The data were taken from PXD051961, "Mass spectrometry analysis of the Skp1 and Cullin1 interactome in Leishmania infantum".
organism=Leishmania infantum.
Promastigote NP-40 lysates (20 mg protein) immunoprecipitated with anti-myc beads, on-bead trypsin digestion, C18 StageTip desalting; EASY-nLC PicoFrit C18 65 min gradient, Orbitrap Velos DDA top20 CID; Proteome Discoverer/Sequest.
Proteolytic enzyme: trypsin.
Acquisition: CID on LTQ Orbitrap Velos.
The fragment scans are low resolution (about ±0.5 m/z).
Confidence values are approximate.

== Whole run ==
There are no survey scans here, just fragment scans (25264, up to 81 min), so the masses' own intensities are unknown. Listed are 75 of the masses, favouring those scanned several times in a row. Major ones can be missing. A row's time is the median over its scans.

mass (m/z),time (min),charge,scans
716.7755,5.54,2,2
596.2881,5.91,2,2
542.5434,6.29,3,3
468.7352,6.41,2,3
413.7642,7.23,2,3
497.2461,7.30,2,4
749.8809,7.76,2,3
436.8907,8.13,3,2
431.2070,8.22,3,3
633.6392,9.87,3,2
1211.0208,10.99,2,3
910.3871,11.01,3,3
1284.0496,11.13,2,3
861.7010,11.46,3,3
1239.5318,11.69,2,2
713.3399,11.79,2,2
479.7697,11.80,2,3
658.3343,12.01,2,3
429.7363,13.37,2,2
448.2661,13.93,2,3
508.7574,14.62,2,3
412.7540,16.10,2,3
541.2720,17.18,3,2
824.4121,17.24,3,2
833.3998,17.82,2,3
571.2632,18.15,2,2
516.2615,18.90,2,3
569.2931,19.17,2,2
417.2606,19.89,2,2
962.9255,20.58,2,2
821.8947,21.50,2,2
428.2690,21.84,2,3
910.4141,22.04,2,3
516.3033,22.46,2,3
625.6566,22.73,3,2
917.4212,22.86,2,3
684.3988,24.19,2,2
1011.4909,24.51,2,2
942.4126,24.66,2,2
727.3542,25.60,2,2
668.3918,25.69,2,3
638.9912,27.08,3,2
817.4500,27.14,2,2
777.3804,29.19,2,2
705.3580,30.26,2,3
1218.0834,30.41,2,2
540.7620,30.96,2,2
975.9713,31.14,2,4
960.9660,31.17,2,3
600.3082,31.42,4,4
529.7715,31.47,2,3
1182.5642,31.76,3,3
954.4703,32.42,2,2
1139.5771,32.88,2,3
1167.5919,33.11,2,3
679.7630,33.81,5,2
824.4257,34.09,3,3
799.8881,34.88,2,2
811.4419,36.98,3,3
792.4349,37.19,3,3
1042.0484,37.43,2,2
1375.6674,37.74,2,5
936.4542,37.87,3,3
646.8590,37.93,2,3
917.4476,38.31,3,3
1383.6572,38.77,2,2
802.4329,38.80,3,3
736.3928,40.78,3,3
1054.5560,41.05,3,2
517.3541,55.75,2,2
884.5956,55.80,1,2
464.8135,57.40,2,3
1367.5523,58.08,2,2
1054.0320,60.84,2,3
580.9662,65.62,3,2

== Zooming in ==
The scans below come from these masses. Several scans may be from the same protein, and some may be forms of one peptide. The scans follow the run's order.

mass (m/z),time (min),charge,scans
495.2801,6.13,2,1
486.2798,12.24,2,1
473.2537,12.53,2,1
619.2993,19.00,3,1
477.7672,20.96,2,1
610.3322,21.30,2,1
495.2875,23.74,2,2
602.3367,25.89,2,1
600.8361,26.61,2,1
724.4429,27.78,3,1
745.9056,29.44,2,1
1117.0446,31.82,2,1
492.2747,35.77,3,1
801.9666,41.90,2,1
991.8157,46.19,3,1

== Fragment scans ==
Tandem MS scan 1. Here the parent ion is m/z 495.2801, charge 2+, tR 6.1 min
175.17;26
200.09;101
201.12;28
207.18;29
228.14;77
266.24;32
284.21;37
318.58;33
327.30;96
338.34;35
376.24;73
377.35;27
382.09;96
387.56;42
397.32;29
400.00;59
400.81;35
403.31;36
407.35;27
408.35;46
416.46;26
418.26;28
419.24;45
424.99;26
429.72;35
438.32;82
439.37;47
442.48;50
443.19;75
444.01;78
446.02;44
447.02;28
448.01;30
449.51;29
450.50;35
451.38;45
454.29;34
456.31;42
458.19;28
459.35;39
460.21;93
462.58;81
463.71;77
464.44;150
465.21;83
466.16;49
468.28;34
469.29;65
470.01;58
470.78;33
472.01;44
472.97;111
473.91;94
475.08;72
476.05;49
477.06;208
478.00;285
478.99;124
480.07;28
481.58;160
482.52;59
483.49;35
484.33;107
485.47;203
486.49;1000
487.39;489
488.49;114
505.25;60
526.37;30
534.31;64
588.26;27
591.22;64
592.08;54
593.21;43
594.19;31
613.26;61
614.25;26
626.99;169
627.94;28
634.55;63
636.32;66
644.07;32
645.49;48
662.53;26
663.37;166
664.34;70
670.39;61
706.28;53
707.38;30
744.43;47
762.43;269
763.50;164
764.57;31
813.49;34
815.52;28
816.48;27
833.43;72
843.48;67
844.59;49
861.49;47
Identified fragments: y_2 284.21, y_3 397.32, y_4 534.31, y_5 663.37, y_6 762.43, y_6²⁺ 382.09, b_2 228.14, b_3 327.30, b_4 456.31, b_7 843.48, y_6-H2O 744.43, a_2 200.09, b_4-H2O or y_7²⁺ 438.32, precursor-H2O²⁺ 486.49, y_5 iso1 664.34, y_6 iso1 763.50
Matches: {"NLVEHIHK": "99%"}

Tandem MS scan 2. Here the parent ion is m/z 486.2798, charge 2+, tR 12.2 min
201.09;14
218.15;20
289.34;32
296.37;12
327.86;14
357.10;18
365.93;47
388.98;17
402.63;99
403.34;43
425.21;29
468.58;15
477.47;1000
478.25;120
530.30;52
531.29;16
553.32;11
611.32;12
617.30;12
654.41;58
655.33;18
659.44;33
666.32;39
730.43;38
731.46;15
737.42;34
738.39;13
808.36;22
Identified fragments: y_2 218.15, y_3 289.34, y_4 402.63, y_5 530.30, y_6 659.44, y_7 730.43, y_7²⁺ 365.93, b_4-NH3 425.21, b_6-NH3 666.32, b_7-NH3 737.42, b_8-NH3 808.36, precursor-H2O²⁺ 477.47, y_5 iso1 531.29, y_7 iso1 731.46, b_7-NH3 iso1 738.39
Matches: {"QLAEQLAAK": "99%"}

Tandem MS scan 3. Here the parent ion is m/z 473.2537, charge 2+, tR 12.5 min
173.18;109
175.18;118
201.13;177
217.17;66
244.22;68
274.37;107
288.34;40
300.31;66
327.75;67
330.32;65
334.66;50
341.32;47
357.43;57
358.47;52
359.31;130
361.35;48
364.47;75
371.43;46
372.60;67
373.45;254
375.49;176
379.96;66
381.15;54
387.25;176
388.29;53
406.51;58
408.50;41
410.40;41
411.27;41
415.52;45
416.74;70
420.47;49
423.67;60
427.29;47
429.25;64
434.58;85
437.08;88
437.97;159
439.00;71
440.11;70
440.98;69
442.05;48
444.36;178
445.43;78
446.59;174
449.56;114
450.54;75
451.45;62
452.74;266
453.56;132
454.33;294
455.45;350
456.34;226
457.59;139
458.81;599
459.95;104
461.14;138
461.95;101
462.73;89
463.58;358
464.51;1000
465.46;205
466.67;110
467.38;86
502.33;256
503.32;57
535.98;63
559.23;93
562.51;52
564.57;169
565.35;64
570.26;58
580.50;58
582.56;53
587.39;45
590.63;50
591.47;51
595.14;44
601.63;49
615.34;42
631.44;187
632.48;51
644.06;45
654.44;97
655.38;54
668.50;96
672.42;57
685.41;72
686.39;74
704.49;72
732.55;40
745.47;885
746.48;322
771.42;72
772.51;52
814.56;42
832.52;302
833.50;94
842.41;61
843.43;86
Identified fragments: y_1 175.18, y_2 274.37, y_3 387.25, y_4 502.33, y_5 631.44, y_6 745.47, y_6²⁺ 373.45, y_7 832.52, b_2 201.13, b_4 444.36, b_5 559.23, b_6 672.42, b_7 771.42, y_7-H2O 814.56, b_4-NH3 427.29, b_6-H2O 654.44, a_2 173.18, precursor-H2O²⁺ 464.51, y_3 iso1 388.29, y_4 iso1 503.32, y_5 iso1 632.48, y_6 iso1 746.48, y_7 iso1 833.50
Matches: {"LSNEDLVR": "99%"}

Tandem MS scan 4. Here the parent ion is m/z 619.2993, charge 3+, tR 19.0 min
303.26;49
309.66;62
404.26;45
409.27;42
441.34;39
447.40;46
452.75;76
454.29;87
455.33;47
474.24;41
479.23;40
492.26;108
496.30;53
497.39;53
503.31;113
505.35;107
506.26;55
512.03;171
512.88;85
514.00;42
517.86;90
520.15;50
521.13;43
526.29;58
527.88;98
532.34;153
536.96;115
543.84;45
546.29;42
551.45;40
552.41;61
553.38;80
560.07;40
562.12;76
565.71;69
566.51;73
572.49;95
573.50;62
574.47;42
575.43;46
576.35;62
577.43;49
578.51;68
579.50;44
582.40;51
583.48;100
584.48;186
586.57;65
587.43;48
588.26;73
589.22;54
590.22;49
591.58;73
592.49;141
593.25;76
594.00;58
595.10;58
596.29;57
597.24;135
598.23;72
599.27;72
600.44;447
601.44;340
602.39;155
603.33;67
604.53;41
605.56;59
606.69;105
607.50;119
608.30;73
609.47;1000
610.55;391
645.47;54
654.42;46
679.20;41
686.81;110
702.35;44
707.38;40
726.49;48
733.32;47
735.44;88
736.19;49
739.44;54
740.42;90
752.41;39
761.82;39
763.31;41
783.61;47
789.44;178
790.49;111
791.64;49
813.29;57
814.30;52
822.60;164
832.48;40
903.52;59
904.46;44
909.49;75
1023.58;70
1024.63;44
Identified fragments: y_6 733.32, y_15²⁺ 822.60, b_7 739.44, b_9 909.49, b_10²⁺ 512.03, b_11-H2O²⁺ 553.38
Matches: {"VIAC[Carbamidomethyl]ASHGILTDPAC[Carbamidomethyl]DR": "95%"}

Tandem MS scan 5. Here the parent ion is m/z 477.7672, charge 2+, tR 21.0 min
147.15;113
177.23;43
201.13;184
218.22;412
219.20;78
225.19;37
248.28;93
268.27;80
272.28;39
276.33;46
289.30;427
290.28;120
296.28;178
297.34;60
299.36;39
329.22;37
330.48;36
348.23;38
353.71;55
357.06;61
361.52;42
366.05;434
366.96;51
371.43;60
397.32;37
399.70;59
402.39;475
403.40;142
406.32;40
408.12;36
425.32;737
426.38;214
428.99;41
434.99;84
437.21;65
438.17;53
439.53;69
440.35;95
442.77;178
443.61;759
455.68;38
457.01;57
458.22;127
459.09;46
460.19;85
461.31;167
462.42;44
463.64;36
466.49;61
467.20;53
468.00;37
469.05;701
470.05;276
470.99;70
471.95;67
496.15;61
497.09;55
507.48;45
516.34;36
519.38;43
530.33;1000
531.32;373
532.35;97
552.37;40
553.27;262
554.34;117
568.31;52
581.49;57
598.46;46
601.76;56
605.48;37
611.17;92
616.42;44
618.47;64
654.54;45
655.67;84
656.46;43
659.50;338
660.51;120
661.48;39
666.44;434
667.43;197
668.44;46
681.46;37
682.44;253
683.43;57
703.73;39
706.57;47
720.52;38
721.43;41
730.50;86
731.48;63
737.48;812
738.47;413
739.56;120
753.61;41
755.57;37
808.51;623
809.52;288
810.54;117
Against scan 2, this peptide measures about 17.03 Da lighter. Shared peaks include that scan's y_2, y_3, y_4, y_5, y_6, y_7 and y_7²⁺.
Identified fragments: y_1 147.15, y_2 218.22, y_3 289.30, y_4 402.39, y_5 530.33, y_6 659.50, y_7 730.50, y_7²⁺ 366.05, b_2 225.19, b_3 296.28, b_4 425.32, b_5 553.27, b_6 666.44, b_7 737.48, b_8 808.51, y_3-NH3 272.28, b_7-NH3 720.52, a_3 268.27, precursor-H2O²⁺ 469.05, y_4 iso1 403.40, b_4 iso1 426.38, y_5 iso1 531.32, b_5 iso1 554.34, y_6 iso1 660.51, b_6 iso1 667.43, b_7 iso1 738.47, b_8 iso1 809.52
Matches: {"[Gln->pyro-Glu]-QLAEQLAAK": "99%"}

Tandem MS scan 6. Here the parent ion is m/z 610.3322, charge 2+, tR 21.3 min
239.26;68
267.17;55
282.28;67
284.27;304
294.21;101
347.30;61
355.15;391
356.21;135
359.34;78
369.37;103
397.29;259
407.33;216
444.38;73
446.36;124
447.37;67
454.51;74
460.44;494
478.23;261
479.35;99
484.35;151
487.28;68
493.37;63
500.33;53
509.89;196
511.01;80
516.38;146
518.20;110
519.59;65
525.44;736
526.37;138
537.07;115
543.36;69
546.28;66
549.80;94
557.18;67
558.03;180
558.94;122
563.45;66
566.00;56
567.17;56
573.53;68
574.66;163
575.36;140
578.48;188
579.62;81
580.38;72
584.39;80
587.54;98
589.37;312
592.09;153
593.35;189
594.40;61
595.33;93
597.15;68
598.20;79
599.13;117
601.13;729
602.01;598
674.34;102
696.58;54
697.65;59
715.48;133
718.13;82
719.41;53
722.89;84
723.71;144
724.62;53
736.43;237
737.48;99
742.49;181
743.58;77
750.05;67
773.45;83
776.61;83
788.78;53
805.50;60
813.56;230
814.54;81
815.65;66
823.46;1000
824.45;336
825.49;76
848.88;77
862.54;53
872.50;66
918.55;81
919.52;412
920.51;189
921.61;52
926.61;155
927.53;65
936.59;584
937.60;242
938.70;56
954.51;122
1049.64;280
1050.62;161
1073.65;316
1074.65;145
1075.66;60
Identified fragments: y_2 294.21, y_3 407.33, y_4 478.23, y_6 736.43, y_7 823.46, y_8 936.59, y_9 1049.64, y_9²⁺ 525.44, b_3 284.27, b_4 397.29, b_5 484.35, b_7 742.49, b_8 813.56, b_9 926.61, b_10 1073.65, y_6-NH3 719.41, y_7-H2O 805.50, y_8-H2O 918.55, y_8-NH3 919.52, b_6-H2O 595.33, a_4 369.37, precursor-H2O²⁺ 601.13, y_4 iso1 479.35, y_6 iso1 737.48, b_7 iso1 743.58, b_8 iso1 814.54, y_7 iso1 824.45, y_8-NH3 iso1 920.51, b_9 iso1 927.53, y_8 iso1 937.60, y_9 iso1 1050.62, b_10 iso1 1074.65
Matches: {"AVIISEEALM[Oxidation]K": "99%"}

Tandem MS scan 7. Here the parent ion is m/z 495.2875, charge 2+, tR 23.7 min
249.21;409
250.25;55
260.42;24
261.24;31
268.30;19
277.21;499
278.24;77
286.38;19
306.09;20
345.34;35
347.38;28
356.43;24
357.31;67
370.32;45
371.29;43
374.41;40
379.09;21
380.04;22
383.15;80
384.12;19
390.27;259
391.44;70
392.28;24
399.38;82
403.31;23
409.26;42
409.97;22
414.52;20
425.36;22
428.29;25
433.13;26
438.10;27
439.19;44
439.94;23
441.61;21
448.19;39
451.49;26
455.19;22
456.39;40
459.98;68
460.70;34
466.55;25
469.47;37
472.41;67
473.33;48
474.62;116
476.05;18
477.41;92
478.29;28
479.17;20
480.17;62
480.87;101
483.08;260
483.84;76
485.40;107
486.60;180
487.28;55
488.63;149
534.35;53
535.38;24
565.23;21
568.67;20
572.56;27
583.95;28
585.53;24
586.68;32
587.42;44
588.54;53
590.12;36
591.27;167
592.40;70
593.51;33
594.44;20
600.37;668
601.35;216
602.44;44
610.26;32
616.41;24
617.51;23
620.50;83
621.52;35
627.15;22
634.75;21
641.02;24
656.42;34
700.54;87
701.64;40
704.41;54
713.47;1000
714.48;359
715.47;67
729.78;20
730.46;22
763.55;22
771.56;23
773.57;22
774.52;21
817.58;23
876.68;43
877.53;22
Identified fragments: y_5 600.37, y_6 713.47, b_2 277.21, b_3 390.27, b_4 487.28, b_6 730.46, y_4-H2O 485.40, a_2 249.21, precursor-H2O²⁺ 486.60, b_3 iso1 391.44, y_6 iso1 714.48
Matches: {"LYLPNELK": "95%"}

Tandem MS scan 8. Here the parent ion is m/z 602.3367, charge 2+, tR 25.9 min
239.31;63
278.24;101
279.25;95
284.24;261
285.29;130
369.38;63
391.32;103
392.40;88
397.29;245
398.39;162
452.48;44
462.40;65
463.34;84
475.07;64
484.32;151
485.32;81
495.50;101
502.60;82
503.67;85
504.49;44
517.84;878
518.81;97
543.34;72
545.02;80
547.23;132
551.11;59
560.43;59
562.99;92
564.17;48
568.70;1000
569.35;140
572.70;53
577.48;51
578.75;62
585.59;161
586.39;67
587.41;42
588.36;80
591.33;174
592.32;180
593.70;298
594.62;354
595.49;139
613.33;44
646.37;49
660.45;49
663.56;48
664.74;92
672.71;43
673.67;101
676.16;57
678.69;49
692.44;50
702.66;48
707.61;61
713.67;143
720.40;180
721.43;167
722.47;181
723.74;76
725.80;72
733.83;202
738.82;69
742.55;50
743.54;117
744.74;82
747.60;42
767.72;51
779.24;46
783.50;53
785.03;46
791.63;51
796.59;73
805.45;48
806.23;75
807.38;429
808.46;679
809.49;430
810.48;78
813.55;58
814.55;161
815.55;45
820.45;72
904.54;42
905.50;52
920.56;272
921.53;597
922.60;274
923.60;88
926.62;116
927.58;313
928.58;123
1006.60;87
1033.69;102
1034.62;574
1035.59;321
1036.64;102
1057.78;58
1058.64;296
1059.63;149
Compared with scan 6, this peptide measures about 15.99 Da lighter. The peaks in common include that scan's b_3, b_4, b_5, b_7, b_8 and b_9. Moved by the same mass: that scan's y_2 to 278.24, y_3 to 391.32, y_4 to 462.40, y_6 to 720.40, y_7 to 807.38.
Identified fragments: y_2 278.24, y_3 391.32, y_4 462.40, y_5 591.33, y_6 720.40, y_7 807.38, y_8 920.56, y_9 1033.69, b_3 284.24, b_4 397.29, b_5 484.32, b_6 613.33, b_7 742.55, b_8 813.55, b_9 926.62, a_4 369.38
Matches: {"AVIISEEALMK": "99%"}

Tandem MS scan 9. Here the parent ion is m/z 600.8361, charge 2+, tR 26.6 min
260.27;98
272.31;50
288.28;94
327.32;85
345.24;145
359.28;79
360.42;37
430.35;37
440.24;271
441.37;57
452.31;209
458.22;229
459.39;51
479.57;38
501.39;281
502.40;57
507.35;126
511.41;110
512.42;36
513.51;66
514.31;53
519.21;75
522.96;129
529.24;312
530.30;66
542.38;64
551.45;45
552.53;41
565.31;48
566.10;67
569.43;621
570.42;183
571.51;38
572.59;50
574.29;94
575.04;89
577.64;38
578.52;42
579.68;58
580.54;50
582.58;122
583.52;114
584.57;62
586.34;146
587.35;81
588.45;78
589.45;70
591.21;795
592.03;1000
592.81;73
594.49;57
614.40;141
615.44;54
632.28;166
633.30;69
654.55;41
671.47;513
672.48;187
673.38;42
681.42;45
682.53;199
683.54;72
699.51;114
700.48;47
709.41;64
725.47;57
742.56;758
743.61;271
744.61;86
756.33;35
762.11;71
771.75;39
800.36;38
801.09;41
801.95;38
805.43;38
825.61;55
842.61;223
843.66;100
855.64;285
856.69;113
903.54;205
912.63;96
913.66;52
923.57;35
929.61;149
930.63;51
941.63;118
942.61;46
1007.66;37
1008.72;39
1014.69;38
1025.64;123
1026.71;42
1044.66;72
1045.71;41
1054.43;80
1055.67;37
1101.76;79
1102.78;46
Identified fragments: y_2 260.27, y_5 569.43, y_6 682.53, y_7 842.61, y_8 929.61, y_9 1044.66, y_9²⁺ 522.96, b_3 272.31, b_5 519.21, b_6 632.28, b_9 941.63, b_6-H2O 614.40, b_9-H2O 923.57, precursor-H2O²⁺ 592.03, y_5 iso1 570.42, b_6-H2O iso1 615.44, b_6 iso1 633.30, y_6 iso1 683.54, y_7 iso1 843.66, y_8 iso1 930.63, b_9 iso1 942.61, y_9 iso1 1045.71
Matches: {"VGDSC[Carbamidomethyl]IPLVLK": "99%"}

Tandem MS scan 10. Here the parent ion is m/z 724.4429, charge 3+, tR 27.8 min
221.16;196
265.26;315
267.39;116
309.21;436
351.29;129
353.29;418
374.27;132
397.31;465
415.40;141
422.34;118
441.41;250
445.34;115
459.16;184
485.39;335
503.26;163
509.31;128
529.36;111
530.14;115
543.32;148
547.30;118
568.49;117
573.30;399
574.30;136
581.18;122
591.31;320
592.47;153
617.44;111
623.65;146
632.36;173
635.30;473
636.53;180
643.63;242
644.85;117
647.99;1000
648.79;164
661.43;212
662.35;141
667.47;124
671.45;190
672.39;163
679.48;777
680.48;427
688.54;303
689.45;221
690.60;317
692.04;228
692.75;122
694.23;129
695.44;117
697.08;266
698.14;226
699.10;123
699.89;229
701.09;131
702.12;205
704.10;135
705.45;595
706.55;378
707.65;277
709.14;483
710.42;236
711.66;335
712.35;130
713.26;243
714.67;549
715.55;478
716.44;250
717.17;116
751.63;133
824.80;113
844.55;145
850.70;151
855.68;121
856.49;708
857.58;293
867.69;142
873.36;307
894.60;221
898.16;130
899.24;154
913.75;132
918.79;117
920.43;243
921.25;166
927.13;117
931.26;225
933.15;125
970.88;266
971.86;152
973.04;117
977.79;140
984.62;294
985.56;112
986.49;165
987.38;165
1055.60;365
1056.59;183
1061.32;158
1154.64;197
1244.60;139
Identified fragments: no ion series assigned
Matches: no reliable match

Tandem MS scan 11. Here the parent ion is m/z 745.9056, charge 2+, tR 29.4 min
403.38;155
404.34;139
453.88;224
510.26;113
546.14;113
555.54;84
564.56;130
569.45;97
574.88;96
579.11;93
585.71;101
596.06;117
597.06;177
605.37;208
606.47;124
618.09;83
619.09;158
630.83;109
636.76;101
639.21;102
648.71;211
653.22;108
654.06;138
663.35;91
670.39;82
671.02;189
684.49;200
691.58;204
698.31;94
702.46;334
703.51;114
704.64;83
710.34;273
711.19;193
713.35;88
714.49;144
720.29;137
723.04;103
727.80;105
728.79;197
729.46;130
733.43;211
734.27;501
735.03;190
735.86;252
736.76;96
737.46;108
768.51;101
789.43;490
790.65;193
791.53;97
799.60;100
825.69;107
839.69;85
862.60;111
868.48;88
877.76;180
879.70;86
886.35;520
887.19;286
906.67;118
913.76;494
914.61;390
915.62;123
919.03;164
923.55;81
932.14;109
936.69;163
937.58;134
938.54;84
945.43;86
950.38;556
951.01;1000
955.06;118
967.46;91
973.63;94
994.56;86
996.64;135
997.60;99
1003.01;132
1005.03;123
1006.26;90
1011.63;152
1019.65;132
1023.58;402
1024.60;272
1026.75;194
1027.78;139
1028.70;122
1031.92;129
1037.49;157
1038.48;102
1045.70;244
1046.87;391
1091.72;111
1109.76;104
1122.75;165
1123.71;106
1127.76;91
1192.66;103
Identified fragments: y_3 403.38, y_7 789.43, y_8 936.69, y_9 1023.58, y_10 1122.75, b_6 555.54, b_7 702.46, b_8 799.60, b_10-H2O 923.55, b_7 iso1 703.51, y_9 iso1 1024.60, y_10 iso1 1123.71
Matches: {"ALAIVSM[Oxidation]PAAFVER": "90%"}

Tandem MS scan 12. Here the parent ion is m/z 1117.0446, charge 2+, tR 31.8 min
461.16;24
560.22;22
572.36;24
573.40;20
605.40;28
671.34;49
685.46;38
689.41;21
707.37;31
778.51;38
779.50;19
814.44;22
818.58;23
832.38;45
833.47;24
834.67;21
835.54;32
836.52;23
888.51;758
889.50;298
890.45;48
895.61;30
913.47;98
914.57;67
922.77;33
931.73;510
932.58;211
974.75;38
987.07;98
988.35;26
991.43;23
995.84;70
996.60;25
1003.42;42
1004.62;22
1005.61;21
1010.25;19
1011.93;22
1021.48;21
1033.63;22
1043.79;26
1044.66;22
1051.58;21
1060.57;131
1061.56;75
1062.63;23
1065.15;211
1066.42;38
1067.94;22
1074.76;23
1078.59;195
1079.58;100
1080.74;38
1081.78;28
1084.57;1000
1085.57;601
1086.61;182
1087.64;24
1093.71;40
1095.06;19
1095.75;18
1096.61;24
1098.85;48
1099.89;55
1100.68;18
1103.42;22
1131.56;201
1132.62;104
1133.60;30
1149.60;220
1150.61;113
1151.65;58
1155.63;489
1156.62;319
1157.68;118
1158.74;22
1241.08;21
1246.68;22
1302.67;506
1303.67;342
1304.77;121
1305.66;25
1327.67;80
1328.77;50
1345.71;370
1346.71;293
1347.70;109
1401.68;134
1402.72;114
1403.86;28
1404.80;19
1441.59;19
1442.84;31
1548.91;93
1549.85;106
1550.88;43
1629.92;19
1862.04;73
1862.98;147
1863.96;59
Identified fragments: y_5 605.40, y_8 888.51, y_10 1084.57, y_11 1155.63, y_12 1302.67, y_13 1401.68, y_14 1548.91, y_17 1862.04, y_17²⁺ 931.73, b_7 685.46, b_8 832.38, b_10 1078.59, b_11 1149.60, b_12 1246.68, b_13 1345.71, b_14 1442.84, b_8-H2O 814.44, b_9-H2O 913.47, b_10-H2O 1060.57, b_11-H2O 1131.56, b_13-H2O 1327.67, b_8 iso1 833.47, y_8 iso1 889.50, b_10 iso1 1079.58, y_10 iso1 1085.57, b_11-H2O iso1 1132.62, b_11 iso1 1150.61, y_11 iso1 1156.62, y_12 iso1 1303.67, b_13 iso1 1346.71, y_13 iso1 1402.72, y_14 iso1 1549.85
Matches: {"GSVQPSEFVFAPVPGEEEATR": "99%"}

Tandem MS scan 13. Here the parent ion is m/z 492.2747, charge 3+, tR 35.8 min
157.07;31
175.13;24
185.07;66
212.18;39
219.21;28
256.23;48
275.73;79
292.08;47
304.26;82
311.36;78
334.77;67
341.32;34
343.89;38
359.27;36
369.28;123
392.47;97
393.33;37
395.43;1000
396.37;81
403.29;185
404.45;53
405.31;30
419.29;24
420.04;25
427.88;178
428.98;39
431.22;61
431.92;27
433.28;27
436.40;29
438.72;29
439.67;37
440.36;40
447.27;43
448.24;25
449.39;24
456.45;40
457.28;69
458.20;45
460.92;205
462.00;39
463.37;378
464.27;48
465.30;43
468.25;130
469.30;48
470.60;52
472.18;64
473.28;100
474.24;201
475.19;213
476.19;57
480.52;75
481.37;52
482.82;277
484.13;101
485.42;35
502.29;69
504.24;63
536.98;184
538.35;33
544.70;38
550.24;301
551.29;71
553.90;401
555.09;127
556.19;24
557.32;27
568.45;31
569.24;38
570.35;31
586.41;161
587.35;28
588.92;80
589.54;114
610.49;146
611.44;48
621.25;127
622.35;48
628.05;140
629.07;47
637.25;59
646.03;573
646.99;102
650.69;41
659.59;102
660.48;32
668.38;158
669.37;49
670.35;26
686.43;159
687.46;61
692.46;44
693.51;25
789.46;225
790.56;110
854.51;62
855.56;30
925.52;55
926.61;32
Relative to scan 11, the neutral mass is about 15.99 Da lighter. Recurring here: scan 11's y_3 and y_7. Moved by the same mass: scan 11's b_7 to 686.43.
Identified fragments: y_1 175.13, y_2 304.26, y_3 403.29, y_4 550.24, y_5 621.25, y_6 692.46, y_7 789.46, y_7²⁺ 395.43, y_8²⁺ 460.92, y_10²⁺ 553.90, y_11²⁺ 610.49, y_12²⁺ 646.03, b_2 185.07, b_3 256.23, b_4 369.28, b_5 468.25, b_7 686.43, b_8²⁺ 392.47, b_9 854.51, b_9²⁺ 427.88, b_10 925.52, b_10²⁺ 463.37, b_11²⁺ 536.98, b_12²⁺ 586.41, b_7-H2O 668.38, y_3 iso1 404.45, b_5 iso1 469.30, y_4 iso1 551.29, y_5 iso1 622.35, b_7-H2O iso1 669.37, b_7 iso1 687.46, y_6 iso1 693.51, y_7 iso1 790.56, b_9 iso1 855.56, b_10 iso1 926.61
Matches: {"ALAIVSMPAAFVER": "99%"}

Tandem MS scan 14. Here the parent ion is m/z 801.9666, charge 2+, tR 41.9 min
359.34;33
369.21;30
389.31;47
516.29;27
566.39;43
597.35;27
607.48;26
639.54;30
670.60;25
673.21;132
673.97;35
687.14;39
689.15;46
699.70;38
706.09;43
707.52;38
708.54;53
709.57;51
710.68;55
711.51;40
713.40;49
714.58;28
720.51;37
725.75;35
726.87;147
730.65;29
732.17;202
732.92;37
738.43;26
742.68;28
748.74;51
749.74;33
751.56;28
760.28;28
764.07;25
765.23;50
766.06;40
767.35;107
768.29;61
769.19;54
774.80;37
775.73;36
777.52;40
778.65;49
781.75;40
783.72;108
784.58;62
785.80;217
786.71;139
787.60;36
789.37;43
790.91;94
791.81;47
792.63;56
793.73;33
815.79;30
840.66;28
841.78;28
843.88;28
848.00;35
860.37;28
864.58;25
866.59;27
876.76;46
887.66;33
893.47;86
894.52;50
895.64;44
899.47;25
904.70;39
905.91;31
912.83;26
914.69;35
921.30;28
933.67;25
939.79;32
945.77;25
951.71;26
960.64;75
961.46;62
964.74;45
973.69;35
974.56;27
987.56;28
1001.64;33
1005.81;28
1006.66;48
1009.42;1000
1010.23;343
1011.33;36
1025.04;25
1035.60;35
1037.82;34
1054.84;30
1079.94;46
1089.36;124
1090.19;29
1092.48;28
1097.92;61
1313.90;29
Identified fragments: y_5 607.48, y_6 708.54, y_8 893.47, y_9 1006.66, b_6 597.35, b_7 710.68, b_8 767.35, b_13 1313.90, b_8 iso1 768.29, y_8 iso1 894.52
Matches: {"LLVTGLLGQTGLFDR": "90%"}

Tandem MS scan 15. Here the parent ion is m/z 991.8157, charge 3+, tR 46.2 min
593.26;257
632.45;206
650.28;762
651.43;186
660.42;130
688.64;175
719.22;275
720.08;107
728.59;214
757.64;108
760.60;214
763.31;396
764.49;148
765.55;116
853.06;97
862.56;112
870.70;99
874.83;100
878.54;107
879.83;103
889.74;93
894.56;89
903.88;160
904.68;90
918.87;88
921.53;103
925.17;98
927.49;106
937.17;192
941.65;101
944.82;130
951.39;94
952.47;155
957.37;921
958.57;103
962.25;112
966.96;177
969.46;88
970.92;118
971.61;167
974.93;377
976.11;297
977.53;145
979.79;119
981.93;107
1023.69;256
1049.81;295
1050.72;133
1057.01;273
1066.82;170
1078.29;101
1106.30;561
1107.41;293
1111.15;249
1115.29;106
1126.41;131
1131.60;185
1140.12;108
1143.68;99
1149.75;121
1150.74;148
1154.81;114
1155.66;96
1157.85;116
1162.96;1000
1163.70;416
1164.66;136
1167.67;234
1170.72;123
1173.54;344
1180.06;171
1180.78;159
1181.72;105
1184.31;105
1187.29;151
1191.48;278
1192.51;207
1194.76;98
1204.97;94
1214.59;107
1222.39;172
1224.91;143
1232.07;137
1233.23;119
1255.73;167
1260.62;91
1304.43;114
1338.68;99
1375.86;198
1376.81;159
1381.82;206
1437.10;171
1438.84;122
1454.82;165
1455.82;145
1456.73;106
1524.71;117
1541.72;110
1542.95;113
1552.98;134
Identified fragments: y_5 593.26, y_6 650.28, y_7 763.31, y_9 1023.69, y_13 1375.86, y_15²⁺ 760.60, y_23²⁺ 1157.85, b_6 660.42, b_8 862.56, b_11 1167.67, b_14 1454.82, b_15 1541.72, b_21²⁺ 1049.81, b_22²⁺ 1106.30, b_23²⁺ 1162.96, y_6 iso1 651.43, y_7 iso1 764.49, y_13 iso1 1376.81, b_14 iso1 1455.82
Matches: {"EALQAFSDGFTSTVSGPVGVFLIGSDDEK": "90%"}

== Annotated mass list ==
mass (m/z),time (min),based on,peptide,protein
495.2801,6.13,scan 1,NLVEHIHK,Ribosomal_protein_L19e_-_putative (A0A6L0WM87)
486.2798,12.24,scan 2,QLAEQLAAK,Ribosomal_protein_L19e_-_putative (A0A6L0WM87)
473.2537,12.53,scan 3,LSNEDLVR,Alanine--tRNA ligase (A0A6L0XDT5)
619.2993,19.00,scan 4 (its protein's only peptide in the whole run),VIAC[Carbamidomethyl]ASHGILTDPAC[Carbamidomethyl]DR,ribose-phosphate diphosphokinase (A4I955) (rests on one peptide)
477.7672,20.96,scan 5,[Gln->pyro-Glu]-QLAEQLAAK,Ribosomal_protein_L19e_-_putative (A0A6L0WM87)
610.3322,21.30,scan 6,AVIISEEALM[Oxidation]K,Alanine--tRNA ligase (A0A6L0XDT5)
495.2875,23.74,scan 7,LYLPNELK,3-methyl-2-oxobutanoate dehydrogenase (2-methylpropanoyl-transferring) (A0A6L0XR67)
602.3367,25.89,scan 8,AVIISEEALMK,Alanine--tRNA ligase (A0A6L0XDT5)
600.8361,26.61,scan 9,VGDSC[Carbamidomethyl]IPLVLK,Alanine--tRNA ligase (A0A6L0XDT5)
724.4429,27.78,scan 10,not assigned,-
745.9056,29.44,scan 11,ALAIVSM[Oxidation]PAAFVER,Alanine--tRNA ligase (A0A6L0XDT5)
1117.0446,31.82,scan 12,GSVQPSEFVFAPVPGEEEATR,3-methyl-2-oxobutanoate dehydrogenase (2-methylpropanoyl-transferring) (A0A6L0XR67)
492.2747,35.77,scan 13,ALAIVSMPAAFVER,Alanine--tRNA ligase (A0A6L0XDT5)
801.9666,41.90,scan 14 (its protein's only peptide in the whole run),LLVTGLLGQTGLFDR,Acetyl-CoA_carboxylase_-_putative (A0A6L0XX54) (rests on one peptide)
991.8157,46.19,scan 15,EALQAFSDGFTSTVSGPVGVFLIGSDDEK,Alanine--tRNA ligase (A0A6L0XDT5)

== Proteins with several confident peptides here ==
- Scans 1, 2 and 5: 2 peptides of Ribosomal_protein_L19e_-_putative (LINF_060009400, A0A6L0WM87). These scans cover residues 137-144 and 154-162 of its 245 residues.
- Scans 3, 6, 8, 9, 11, 13 and 15: 5 peptides of Alanine--tRNA ligase (LINF_220021600, A0A6L0XDT5). These scans cover residues 648-655, 741-751, 801-811 and 871-913 of its 962 residues.
- Scans 7 and 12: 2 peptides of 3-methyl-2-oxobutanoate dehydrogenase (2-methylpropanoyl-transferring) (LINF_350005600, A0A6L0XR67). These scans cover residues 24-44 and 348-355 of its 366 residues.